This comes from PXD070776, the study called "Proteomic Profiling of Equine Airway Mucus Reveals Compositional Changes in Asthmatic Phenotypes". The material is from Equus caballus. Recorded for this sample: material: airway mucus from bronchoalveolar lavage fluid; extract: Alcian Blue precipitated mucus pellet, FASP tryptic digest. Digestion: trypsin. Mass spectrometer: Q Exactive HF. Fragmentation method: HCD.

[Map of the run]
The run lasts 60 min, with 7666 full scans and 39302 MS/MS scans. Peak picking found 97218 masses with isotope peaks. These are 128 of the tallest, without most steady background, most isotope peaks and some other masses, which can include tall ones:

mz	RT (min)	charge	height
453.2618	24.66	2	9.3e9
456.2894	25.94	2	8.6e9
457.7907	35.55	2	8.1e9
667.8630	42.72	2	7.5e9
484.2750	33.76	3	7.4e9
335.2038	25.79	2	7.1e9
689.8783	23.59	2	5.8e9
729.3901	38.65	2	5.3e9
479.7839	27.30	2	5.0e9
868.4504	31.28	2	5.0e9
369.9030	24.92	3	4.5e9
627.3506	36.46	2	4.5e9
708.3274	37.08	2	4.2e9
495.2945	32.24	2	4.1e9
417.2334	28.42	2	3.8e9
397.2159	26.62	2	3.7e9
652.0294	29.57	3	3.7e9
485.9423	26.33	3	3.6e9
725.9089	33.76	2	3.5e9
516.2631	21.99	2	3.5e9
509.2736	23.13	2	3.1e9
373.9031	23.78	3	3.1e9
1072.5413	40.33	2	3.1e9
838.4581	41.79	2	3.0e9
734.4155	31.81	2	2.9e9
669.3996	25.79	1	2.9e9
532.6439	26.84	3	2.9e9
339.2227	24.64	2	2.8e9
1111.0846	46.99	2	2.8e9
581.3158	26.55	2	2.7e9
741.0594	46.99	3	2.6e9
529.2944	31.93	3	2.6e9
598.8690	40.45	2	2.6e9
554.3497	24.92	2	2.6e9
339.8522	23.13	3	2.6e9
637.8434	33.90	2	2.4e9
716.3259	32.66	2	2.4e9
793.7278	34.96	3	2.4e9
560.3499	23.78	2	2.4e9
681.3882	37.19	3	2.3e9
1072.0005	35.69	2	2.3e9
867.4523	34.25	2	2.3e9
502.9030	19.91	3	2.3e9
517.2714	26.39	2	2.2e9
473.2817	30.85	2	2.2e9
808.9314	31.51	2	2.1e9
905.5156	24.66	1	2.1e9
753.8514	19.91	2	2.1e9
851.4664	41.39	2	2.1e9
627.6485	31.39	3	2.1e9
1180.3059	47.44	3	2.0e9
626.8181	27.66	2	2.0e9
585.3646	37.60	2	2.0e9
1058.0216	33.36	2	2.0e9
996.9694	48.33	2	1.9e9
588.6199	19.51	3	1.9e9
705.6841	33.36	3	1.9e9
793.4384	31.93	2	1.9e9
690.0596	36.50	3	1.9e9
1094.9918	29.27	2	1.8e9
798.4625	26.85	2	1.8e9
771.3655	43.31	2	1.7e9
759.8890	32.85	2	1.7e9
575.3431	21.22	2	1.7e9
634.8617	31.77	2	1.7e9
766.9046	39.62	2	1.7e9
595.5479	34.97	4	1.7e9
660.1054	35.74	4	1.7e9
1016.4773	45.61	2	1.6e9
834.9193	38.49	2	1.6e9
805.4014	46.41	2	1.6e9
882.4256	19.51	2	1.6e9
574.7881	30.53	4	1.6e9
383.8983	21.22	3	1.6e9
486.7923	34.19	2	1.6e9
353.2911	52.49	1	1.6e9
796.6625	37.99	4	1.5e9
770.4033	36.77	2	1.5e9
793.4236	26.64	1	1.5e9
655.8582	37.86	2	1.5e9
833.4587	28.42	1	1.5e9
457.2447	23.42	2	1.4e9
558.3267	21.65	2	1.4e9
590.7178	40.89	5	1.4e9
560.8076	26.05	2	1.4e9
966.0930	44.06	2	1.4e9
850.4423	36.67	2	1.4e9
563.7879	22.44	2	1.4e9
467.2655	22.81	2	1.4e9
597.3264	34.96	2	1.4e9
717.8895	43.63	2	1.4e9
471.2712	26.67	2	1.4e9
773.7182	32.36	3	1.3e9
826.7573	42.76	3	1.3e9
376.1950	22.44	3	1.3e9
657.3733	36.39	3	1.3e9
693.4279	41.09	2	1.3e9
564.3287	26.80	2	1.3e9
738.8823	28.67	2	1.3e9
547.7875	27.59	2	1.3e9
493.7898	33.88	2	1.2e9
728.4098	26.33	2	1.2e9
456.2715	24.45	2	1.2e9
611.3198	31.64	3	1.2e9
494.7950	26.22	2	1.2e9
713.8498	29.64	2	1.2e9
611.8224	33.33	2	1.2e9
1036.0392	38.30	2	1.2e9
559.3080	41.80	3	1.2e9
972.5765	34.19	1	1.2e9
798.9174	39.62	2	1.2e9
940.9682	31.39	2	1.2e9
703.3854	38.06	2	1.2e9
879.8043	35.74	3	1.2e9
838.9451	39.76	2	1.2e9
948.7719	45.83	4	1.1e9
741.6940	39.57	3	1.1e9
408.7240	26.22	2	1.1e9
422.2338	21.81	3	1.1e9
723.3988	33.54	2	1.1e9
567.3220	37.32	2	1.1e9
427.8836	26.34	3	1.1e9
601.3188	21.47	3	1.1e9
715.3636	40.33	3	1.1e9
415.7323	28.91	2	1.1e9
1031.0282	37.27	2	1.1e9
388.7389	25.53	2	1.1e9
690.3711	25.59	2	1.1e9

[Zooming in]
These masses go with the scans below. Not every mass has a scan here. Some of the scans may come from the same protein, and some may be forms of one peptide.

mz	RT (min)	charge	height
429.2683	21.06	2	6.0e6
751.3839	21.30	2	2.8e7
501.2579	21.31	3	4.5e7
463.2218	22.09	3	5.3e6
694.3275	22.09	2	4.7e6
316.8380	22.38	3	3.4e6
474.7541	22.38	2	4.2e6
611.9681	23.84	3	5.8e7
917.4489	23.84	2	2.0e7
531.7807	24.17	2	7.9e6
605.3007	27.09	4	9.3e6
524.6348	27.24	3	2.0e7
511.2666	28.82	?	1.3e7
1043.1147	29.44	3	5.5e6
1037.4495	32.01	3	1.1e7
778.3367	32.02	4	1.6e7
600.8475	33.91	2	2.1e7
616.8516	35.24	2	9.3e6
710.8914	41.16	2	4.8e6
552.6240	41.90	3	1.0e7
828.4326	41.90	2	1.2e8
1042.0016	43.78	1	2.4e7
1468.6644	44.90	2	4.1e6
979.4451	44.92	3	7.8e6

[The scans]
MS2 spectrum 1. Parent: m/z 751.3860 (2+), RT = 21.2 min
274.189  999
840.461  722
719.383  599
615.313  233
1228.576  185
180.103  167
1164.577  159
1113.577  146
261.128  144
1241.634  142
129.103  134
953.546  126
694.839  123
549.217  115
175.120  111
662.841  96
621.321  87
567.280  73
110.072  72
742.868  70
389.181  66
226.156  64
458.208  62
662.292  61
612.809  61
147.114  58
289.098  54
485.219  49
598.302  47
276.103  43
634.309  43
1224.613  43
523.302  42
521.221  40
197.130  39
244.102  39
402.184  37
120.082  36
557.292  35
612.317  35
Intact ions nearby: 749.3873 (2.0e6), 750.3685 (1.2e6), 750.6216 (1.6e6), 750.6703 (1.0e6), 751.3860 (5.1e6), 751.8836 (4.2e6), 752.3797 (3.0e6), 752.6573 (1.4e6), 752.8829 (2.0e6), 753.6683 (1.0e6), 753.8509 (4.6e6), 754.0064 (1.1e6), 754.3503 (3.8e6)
Peptide: IM(ox)QC(cam)LPKPEDVR
Estimated confidence: almost certain
Alternatives: n/a
Matched peaks:
274.189: y2
840.461: y7
719.383: precursor-CH4SO²⁺
615.313: y5
1228.576: b10
1164.577: b10-CH4SO
1113.577: y9
261.128: b2
1241.634: y10
953.546: y8
694.839: y11²⁺
549.217: b4
175.120: y1
662.841: y11-CH4SO²⁺
621.321: y10²⁺
567.280: internal PKPED
742.868: precursor-NH3²⁺
226.156: internal PK
612.809: y10-NH3²⁺
289.098: internal QC(cam)
485.219: b4-CH4SO
598.302: b5-CH4SO
276.103: internal M(ox)Q
1224.613: y10-NH3
521.221: a4
197.130: b2-CH4SO
402.184: internal QC(cam)L
557.292: y9²⁺
612.317: y10-H2O²⁺

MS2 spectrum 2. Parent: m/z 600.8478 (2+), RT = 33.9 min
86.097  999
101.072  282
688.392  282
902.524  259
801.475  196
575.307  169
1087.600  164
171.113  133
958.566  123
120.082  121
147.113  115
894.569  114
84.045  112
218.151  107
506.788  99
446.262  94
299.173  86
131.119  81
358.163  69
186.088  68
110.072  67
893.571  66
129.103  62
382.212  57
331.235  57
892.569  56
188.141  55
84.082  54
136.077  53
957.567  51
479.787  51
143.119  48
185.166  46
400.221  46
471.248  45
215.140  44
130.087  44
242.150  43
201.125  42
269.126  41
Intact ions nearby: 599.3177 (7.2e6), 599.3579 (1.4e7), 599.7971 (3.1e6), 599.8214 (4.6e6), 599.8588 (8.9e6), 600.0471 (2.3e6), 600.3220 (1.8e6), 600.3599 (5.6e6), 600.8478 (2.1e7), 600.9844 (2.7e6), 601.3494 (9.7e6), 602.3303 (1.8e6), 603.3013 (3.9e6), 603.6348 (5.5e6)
Peptide: LGQTLLEDIAK
Estimated confidence: almost certain
Alternatives: n/a
Matched peaks:
86.097: imm(L/I)
101.072: imm(Q)
688.392: y6
902.524: y8
801.475: y7
575.307: y5
1087.600: y10
171.113: b2
147.113: y1
84.045: imm(E-H2O)
218.151: y2
506.788: y9-H2O²⁺
446.262: y4
299.173: b3
358.163: internal LED
186.088: internal GQ
129.103: y1-H2O
382.212: b4-H2O
331.235: y3
84.082: imm(K-NH3)
143.119: a2
400.221: b4
471.248: internal LLED
215.140: internal TL
130.087: y1-NH3
201.125: y2-NH3

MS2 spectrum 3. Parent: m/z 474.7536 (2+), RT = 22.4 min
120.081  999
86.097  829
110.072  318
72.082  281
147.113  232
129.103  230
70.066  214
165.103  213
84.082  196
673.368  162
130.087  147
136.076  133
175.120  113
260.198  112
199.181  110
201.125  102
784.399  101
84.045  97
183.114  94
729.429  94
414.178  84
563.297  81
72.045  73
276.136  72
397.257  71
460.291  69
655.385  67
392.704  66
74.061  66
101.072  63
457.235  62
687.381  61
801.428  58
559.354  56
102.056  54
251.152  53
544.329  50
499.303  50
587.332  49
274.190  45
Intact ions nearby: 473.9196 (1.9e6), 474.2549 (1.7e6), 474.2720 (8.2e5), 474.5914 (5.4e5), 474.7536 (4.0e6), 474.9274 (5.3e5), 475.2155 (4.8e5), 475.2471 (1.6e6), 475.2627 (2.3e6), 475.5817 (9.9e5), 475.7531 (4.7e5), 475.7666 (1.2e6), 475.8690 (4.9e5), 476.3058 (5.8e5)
Peptide: FQEFHLK
Estimated confidence: almost certain
Alternatives: n/a
Matched peaks:
120.081: imm(F)
86.097: imm(L/I)
110.072: imm(H)
147.113: y1
129.103: y1-H2O
84.082: imm(K-NH3)
673.368: y5
130.087: y1-NH3
260.198: y2
784.399: y6-NH3
84.045: imm(E-H2O)
414.178: internal EFH
276.136: b2
397.257: y3
392.704: y6-NH3²⁺
101.072: imm(Q)
801.428: y6
102.056: imm(E)
251.152: internal HL
544.329: y4

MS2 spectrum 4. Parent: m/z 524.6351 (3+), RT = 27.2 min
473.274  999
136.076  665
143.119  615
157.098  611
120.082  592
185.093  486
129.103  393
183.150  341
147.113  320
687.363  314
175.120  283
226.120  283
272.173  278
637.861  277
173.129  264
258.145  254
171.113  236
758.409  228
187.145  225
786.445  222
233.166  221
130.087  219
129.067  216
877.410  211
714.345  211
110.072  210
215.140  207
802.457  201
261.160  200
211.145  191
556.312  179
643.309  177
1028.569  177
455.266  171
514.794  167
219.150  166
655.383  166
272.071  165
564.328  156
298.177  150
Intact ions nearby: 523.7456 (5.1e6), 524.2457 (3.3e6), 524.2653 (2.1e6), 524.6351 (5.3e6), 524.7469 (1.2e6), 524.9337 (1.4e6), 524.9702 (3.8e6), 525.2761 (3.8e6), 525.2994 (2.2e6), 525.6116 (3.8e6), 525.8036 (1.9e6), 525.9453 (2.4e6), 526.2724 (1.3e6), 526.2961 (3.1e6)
Peptide: SPLFVGK(cam)VVDPTQK
Estimated confidence: more likely than not
Alternatives: n/a
Matched peaks:
473.274: y4
157.098: a2
120.082: imm(F)
185.093: b2
129.103: y1-H2O
183.150: internal PL-CO
147.113: y1
687.363: y6
637.861: y11²⁺
258.145: y2-NH3
786.445: b7
233.166: internal LF-CO
130.087: y1-NH3
261.160: internal LF
211.145: internal PL
1028.569: y9
455.266: y4-H2O
514.794: y9²⁺
564.328: y10²⁺
298.177: b3

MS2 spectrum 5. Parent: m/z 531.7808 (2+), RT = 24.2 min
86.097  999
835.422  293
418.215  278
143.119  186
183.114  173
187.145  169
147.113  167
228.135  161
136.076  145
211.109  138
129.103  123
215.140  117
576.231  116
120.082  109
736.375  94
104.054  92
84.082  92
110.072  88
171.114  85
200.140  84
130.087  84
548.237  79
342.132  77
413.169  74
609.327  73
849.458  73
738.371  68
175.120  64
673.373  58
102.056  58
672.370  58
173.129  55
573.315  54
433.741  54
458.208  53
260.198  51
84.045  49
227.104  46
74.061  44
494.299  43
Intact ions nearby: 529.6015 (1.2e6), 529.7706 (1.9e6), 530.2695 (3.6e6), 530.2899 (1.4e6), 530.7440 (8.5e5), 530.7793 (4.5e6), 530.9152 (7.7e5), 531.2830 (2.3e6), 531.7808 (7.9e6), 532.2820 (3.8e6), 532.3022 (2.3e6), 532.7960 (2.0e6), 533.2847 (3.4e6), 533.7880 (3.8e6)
Peptide: LNPEDAYIK
Estimated confidence: almost certain
Alternatives: n/a
Matched peaks:
86.097: imm(L/I)
835.422: y7
418.215: y7²⁺
147.113: y1
228.135: b2
136.076: imm(Y)
211.109: b2-NH3
129.103: y1-H2O
576.231: internal PEDAY
84.082: imm(K-NH3)
200.140: a2
130.087: y1-NH3
342.132: internal PED
413.169: internal PEDA
609.327: y5
738.371: y6
102.056: imm(E)
260.198: y2
84.045: imm(E-H2O)
227.104: internal PE
494.299: y4

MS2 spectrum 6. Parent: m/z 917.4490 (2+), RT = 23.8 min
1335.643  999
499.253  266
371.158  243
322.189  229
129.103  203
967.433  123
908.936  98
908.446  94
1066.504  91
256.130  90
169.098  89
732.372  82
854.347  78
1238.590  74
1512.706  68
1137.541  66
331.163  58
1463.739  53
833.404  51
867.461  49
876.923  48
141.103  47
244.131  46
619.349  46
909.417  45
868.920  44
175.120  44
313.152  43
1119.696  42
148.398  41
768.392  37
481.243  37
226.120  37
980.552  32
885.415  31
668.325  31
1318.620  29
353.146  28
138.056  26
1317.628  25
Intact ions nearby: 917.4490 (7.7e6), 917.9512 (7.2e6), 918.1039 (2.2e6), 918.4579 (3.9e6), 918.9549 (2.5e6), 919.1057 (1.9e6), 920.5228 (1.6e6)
Peptide: PASDKPTAVIC(cam)QEDFR
Estimated confidence: almost certain
Alternatives: n/a
Matched peaks:
1335.643: y11
499.253: b5
371.158: b4
322.189: y2
967.433: y7
908.936: precursor-NH3²⁺
908.446: precursor-H2O²⁺
1066.504: y8
256.130: b3
169.098: b2
732.372: y12²⁺
854.347: y6
1238.590: y10
1512.706: b14
1137.541: y9
331.163: internal SDK
1463.739: y12
833.404: y14²⁺
867.461: b9
141.103: a2
244.131: internal DK
868.920: y15²⁺
175.120: y1
313.152: internal SDK-H2O
768.392: b8
481.243: b5-H2O
980.552: b10
668.325: y11²⁺
1318.620: y11-NH3
353.146: b4-H2O
1317.628: y11-H2O

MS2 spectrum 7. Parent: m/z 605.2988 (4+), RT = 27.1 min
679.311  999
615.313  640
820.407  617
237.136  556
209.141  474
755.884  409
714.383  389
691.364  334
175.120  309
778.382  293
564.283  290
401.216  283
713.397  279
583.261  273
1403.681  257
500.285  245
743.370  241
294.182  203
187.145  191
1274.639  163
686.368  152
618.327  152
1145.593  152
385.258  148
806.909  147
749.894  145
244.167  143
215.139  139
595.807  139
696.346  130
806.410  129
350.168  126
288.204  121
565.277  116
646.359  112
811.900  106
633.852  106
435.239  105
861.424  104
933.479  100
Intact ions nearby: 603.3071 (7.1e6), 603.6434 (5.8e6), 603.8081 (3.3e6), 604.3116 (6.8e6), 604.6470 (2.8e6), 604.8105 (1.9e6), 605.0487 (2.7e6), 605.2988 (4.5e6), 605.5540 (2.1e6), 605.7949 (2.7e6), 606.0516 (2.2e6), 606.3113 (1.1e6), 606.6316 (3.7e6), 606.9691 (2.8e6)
Peptide: no reliable match

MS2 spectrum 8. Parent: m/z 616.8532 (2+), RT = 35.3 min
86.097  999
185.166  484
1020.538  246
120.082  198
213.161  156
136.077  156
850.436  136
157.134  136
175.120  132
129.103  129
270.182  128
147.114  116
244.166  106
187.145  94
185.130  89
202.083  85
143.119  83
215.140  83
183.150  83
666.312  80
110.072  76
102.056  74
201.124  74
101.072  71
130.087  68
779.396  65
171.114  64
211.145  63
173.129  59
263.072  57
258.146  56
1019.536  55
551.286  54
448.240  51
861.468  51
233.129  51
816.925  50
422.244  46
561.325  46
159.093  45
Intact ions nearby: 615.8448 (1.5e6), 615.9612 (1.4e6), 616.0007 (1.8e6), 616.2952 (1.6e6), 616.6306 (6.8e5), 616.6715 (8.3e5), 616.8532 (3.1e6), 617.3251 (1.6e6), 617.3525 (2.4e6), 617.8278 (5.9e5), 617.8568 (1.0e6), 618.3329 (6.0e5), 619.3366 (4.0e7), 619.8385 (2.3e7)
Peptide: LVGLAIDEFQK
Estimated confidence: almost certain
Alternatives: n/a
Matched peaks:
86.097: imm(L/I)
185.166: a2
1020.538: y9
120.082: imm(F)
213.161: b2
850.436: y7
157.134: internal LA-CO
129.103: y1-H2O
270.182: b3
147.114: y1
185.130: internal LA
143.119: internal GL-CO
666.312: y5
102.056: imm(E)
101.072: imm(Q)
130.087: y1-NH3
779.396: y6
171.114: internal GL
258.146: y2-NH3
551.286: y4
422.244: y3

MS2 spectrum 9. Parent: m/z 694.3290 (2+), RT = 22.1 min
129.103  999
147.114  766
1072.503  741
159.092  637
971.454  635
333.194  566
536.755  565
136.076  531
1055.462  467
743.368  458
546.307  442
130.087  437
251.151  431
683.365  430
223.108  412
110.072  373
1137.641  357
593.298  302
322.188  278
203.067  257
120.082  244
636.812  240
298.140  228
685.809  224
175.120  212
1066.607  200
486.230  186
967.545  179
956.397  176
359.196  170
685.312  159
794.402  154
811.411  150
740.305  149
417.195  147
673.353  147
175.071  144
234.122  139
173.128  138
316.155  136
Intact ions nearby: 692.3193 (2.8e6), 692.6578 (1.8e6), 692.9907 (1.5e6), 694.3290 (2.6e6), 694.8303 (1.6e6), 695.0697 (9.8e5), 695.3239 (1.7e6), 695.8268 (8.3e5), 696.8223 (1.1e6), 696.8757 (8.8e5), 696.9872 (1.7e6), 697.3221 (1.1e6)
Peptide: N(deam)SLTC(cam)QHGGVWK
Estimated confidence: almost certain
Alternatives: n/a
Matched peaks:
129.103: y1-H2O
147.114: y1
1072.503: y9
159.092: imm(W)
971.454: y8
333.194: y2
536.755: y9²⁺
1055.462: b10
546.307: y5
130.087: y1-NH3
683.365: y6
110.072: imm(H)
593.298: y10²⁺
203.067: b2
636.812: y11²⁺
298.140: b3-H2O
685.809: precursor-NH3²⁺
486.230: y8²⁺
956.397: b9
794.402: y7-NH3
417.195: b4
175.071: a2
316.155: b3

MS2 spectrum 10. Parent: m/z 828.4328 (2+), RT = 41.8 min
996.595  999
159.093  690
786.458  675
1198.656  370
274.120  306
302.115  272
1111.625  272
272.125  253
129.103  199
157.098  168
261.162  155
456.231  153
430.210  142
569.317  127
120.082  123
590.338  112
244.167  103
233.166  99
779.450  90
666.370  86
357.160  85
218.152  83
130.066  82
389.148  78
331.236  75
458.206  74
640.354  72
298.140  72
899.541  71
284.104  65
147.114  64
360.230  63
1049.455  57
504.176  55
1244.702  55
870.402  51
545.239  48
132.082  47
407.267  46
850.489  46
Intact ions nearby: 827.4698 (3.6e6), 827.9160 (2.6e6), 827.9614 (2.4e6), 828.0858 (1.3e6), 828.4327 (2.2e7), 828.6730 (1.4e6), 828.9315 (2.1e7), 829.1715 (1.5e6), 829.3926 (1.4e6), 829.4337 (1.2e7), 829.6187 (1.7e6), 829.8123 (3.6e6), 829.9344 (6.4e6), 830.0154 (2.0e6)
Peptide: GVDWSDPLPVC(cam)VIAK
Estimated confidence: almost certain
Alternatives: n/a
Matched peaks:
996.595: y9
159.093: imm(W)
786.458: y7
1198.656: y11
274.120: internal WS
302.115: internal DW
1111.625: y10
272.125: b3
129.103: a2
157.098: b2
456.231: internal PVC(cam)V
430.210: a4
569.317: internal PVC(cam)VI
590.338: y5
666.370: internal PLPVC(cam)V
357.160: internal PVC(cam)
218.152: y2
389.148: internal DWS
331.236: y3
458.206: b4
640.354: internal PVC(cam)VIA
899.541: y8
147.114: y1
504.176: internal DWSD
870.402: b8
545.239: b5
407.267: internal PLPV

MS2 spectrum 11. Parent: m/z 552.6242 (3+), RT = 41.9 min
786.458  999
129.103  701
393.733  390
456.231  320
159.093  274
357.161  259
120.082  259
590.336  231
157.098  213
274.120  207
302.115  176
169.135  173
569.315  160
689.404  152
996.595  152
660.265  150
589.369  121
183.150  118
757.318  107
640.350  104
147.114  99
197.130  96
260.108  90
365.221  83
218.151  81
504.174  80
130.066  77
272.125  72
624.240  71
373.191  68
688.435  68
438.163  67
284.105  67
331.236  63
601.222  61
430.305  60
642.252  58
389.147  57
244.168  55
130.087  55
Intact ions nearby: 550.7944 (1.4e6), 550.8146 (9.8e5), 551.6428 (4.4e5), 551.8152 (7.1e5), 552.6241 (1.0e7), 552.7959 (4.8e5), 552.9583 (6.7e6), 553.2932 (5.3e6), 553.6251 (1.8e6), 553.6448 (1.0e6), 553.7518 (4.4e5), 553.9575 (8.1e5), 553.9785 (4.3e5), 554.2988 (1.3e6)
Same neutral mass as scan 10, at another charge and at about the same time. The peaks in common include that scan's b2, b3, y1, y2, y3, y5, y7 and y9.
Peptide: GVDWSDPLPVC(cam)VIAK
Estimated confidence: almost certain
Alternatives: n/a
Matched peaks:
786.458: y7
129.103: a2
393.733: y7²⁺
456.231: internal PVC(cam)V
159.093: imm(W)
357.161: internal PVC(cam)
590.336: y5
157.098: b2
274.120: internal WS
302.115: internal DW
169.135: internal PV-CO
569.315: internal PVC(cam)VI
689.404: y6
996.595: y9
660.265: b6
757.318: b7
640.350: internal PVC(cam)VIA
147.114: y1
197.130: internal PV
260.108: internal VC(cam)
218.151: y2
504.174: internal DWSD
272.125: b3
373.191: internal C(cam)VI
331.236: y3
430.305: y4
642.252: b6-H2O
389.147: internal DWS
130.087: y1-NH3

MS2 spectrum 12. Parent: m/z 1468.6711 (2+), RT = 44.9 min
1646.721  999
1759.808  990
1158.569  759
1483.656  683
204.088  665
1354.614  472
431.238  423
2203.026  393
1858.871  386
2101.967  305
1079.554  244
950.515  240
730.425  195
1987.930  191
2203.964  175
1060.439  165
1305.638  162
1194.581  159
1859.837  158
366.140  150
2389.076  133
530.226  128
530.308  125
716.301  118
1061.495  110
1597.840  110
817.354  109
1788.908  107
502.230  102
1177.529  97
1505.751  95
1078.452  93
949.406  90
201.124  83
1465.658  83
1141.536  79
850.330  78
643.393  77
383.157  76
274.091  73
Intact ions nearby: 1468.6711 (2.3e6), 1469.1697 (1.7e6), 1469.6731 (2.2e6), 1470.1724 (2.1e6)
Peptide: EVN(deam)GFWTNEVLYEC(cam)DEGYSLVGQAR
Estimated confidence: highly likely
Alternatives: n/a
Matched peaks:
1646.721: y14
1759.808: y15
1483.656: y13
1354.614: y12
431.238: y4
2203.026: y19
1858.871: y16
2101.967: y18
1079.554: y10
950.515: y9
730.425: y7
1987.930: y17
1060.439: b9-H2O
1194.581: y11
2389.076: y20
530.226: b5-H2O
530.308: y5
716.301: b6-H2O
817.354: b7-H2O
1177.529: b10
1078.452: b9
949.406: b8
201.124: a2
1465.658: y13-H2O
643.393: y6
383.157: b4-H2O

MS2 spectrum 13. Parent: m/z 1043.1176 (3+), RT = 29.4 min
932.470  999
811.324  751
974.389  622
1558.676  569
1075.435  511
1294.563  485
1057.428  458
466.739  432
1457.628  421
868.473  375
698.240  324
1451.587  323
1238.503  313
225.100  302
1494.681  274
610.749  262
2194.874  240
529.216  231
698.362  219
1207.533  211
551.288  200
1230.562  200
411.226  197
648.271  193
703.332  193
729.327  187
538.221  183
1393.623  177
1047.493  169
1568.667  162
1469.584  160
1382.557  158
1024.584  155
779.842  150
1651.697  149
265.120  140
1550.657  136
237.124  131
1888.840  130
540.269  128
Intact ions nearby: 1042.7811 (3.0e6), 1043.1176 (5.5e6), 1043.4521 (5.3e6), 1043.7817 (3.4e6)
Peptide: HSGGDEDIYTYGSSVTYSC(cam)DPHFSM(ox)IGK as its M+1 isotope
Estimated confidence: almost certain
Alternatives: n/a
Matched peaks:
932.470: y8
811.324: b8
974.389: b9
1558.676: y13
1075.435: b10
1294.563: y11
1057.428: b10-H2O
466.739: y8²⁺
1457.628: y12
868.473: y8-CH4SO
698.240: b7
1451.587: b14-H2O
1238.503: b11
225.100: b2
1494.681: y13-CH4SO
610.749: b11-H2O²⁺
2194.874: b20
529.216: b10-H2O²⁺
698.362: y6
1207.533: y10
551.288: y5
1230.562: y11-CH4SO
648.271: b12²⁺
729.327: y12²⁺
538.221: b10²⁺
1393.623: y12-CH4SO
1047.493: y9
1568.667: b15
1469.584: b14
1382.557: b13
779.842: y13²⁺
1651.697: b16-H2O
265.120: internal YT
1550.657: b15-H2O
237.124: internal YT-CO
1888.840: y17

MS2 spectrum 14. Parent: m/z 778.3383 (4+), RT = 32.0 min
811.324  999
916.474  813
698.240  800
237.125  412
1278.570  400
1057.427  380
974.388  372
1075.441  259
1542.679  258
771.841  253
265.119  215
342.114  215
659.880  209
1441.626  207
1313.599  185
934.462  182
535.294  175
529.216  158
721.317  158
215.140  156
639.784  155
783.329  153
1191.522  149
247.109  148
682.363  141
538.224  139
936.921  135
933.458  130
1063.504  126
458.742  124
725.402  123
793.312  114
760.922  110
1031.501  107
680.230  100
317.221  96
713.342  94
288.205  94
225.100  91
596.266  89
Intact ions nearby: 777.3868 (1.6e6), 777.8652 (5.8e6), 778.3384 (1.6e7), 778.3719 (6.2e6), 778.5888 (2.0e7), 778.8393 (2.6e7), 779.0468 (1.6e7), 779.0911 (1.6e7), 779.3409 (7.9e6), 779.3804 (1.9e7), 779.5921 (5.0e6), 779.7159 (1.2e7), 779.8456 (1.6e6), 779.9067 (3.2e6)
Peptide: HSGGDEDIYTYGSSVTYSC(cam)DPHFSMIGK
Estimated confidence: almost certain
Alternatives: n/a
Matched peaks:
811.324: b8
916.474: y8
698.240: b7
237.125: internal YT-CO
1278.570: y11
1057.427: b10-H2O
974.388: b9
1075.441: b10
1542.679: y13
771.841: y13²⁺
265.119: internal YT
1441.626: y12
535.294: y5
529.216: b10-H2O²⁺
721.317: y12²⁺
639.784: y11²⁺
783.329: a8
1191.522: y10
247.109: internal YT-H2O
682.363: y6
538.224: b10²⁺
936.921: y17²⁺
458.742: y8²⁺
793.312: b8-H2O
1031.501: y9
680.230: b7-H2O
317.221: y3
713.342: internal PHFSMI
225.100: b2
596.266: y10²⁺

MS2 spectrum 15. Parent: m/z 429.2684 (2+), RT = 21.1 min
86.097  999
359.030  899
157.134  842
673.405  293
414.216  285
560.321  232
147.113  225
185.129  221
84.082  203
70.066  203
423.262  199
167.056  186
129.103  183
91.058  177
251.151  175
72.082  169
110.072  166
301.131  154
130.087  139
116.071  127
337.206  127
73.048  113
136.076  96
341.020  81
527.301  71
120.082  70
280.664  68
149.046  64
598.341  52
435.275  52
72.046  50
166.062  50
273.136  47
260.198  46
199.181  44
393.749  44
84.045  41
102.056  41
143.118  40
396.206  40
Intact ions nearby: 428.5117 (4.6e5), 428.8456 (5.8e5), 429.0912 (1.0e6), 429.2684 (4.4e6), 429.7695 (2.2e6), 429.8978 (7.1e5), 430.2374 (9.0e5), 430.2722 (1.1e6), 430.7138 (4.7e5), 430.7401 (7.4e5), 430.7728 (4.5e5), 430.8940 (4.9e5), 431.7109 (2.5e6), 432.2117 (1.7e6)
Peptide: AIIHYLK
Estimated confidence: almost certain
Alternatives: n/a
Matched peaks:
86.097: imm(L/I)
157.134: a2
673.405: y5
414.216: internal IHY
560.321: y4
147.113: y1
185.129: b2
84.082: imm(K-NH3)
423.262: y3
129.103: y1-H2O
251.151: internal IH
110.072: imm(H)
301.131: internal HY
130.087: y1-NH3
337.206: y5²⁺
136.076: imm(Y)
527.301: internal IIHY
280.664: y4²⁺
598.341: b5
435.275: b4
273.136: internal HY-CO
260.198: y2
393.749: y6²⁺

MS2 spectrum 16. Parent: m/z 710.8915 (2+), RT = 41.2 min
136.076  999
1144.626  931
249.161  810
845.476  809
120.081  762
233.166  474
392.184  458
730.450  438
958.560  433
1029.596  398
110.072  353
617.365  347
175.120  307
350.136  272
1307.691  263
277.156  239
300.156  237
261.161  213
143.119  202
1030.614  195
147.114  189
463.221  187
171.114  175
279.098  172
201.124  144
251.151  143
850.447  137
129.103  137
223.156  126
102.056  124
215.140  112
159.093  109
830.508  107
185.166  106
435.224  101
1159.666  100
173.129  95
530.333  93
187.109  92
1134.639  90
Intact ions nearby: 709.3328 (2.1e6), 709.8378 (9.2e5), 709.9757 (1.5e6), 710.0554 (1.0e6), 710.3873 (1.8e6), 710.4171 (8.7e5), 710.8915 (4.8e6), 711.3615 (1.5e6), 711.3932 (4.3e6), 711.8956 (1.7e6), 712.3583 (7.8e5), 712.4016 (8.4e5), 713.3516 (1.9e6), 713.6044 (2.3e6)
Peptide: IYDALDISLIER
Estimated confidence: almost certain
Alternatives: n/a
Matched peaks:
136.076: imm(Y)
1144.626: y10
249.161: a2
845.476: y7
392.184: b3
730.450: y6
958.560: y8
1029.596: y9
617.365: y5
175.120: y1
350.136: internal YDA
1307.691: y11
277.156: b2
300.156: internal DAL
463.221: b4
279.098: internal YD
201.124: internal IS
102.056: imm(E)
435.224: a4
173.129: internal IS-CO
530.333: y4

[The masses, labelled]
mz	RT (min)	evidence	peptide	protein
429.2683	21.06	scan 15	AIIHYLK	Interferon induced protein with tetratricopeptide repeats 1B (A0A3Q2I8S7)
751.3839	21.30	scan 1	IM(ox)QC(cam)LPKPEDVR	C4BPA
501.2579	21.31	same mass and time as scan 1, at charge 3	IM(ox)QC(cam)LPKPEDVR	C4BPA
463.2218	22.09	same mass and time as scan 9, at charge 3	N(deam)SLTC(cam)QHGGVWK	C4BPA
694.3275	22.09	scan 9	N(deam)SLTC(cam)QHGGVWK	C4BPA
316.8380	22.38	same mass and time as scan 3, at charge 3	FQEFHLK	Interferon induced protein with tetratricopeptide repeats 1B (A0A3Q2I8S7)
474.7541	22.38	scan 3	FQEFHLK	Interferon induced protein with tetratricopeptide repeats 1B (A0A3Q2I8S7)
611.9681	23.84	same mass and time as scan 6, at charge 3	PASDKPTAVIC(cam)QEDFR	C4BPA
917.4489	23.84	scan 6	PASDKPTAVIC(cam)QEDFR	C4BPA
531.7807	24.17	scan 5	LNPEDAYIK	Interferon induced protein with tetratricopeptide repeats 1B (A0A3Q2I8S7)
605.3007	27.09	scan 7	unknown	-
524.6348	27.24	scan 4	SPLFVGK(cam)VVDPTQK (uncertain)	SERPINA1, if the peptide is right
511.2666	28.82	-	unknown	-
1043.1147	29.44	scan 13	HSGGDEDIYTYGSSVTYSC(cam)DPHFSM(ox)IGK as its M+1 isotope	C4BPA
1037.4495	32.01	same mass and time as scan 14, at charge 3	HSGGDEDIYTYGSSVTYSC(cam)DPHFSMIGK	C4BPA
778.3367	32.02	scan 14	HSGGDEDIYTYGSSVTYSC(cam)DPHFSMIGK	C4BPA
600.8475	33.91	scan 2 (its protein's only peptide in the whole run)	LGQTLLEDIAK	GGT5 (rests on one peptide)
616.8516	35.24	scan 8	LVGLAIDEFQK	Interferon induced protein with tetratricopeptide repeats 1B (A0A3Q2I8S7)
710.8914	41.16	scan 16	IYDALDISLIER	RARS1
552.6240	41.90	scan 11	GVDWSDPLPVC(cam)VIAK	C4BPA
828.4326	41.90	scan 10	GVDWSDPLPVC(cam)VIAK	C4BPA
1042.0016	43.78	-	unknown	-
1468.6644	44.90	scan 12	EVN(deam)GFWTNEVLYEC(cam)DEGYSLVGQAR	C4BPA
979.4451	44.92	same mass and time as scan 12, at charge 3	EVN(deam)GFWTNEVLYEC(cam)DEGYSLVGQAR	C4BPA

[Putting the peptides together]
- Scans 1, 6, 9, 10, 11, 12, 13 and 14: 6 peptides of Complement component 4 binding protein alpha (C4BPA, A0A3Q2HVB6). These scans cover residues 210-221, 277-291, 303-330, 458-473, 558-582 and 672-683 of its 714 residues.
- Scans 3, 5, 8 and 15: 4 peptides of Interferon induced protein with tetratricopeptide repeats 1B (LOC100630879, A0A3Q2I8S7). These scans cover residues 181-189, 290-300, 356-362 and 367-373 of its 443 residues.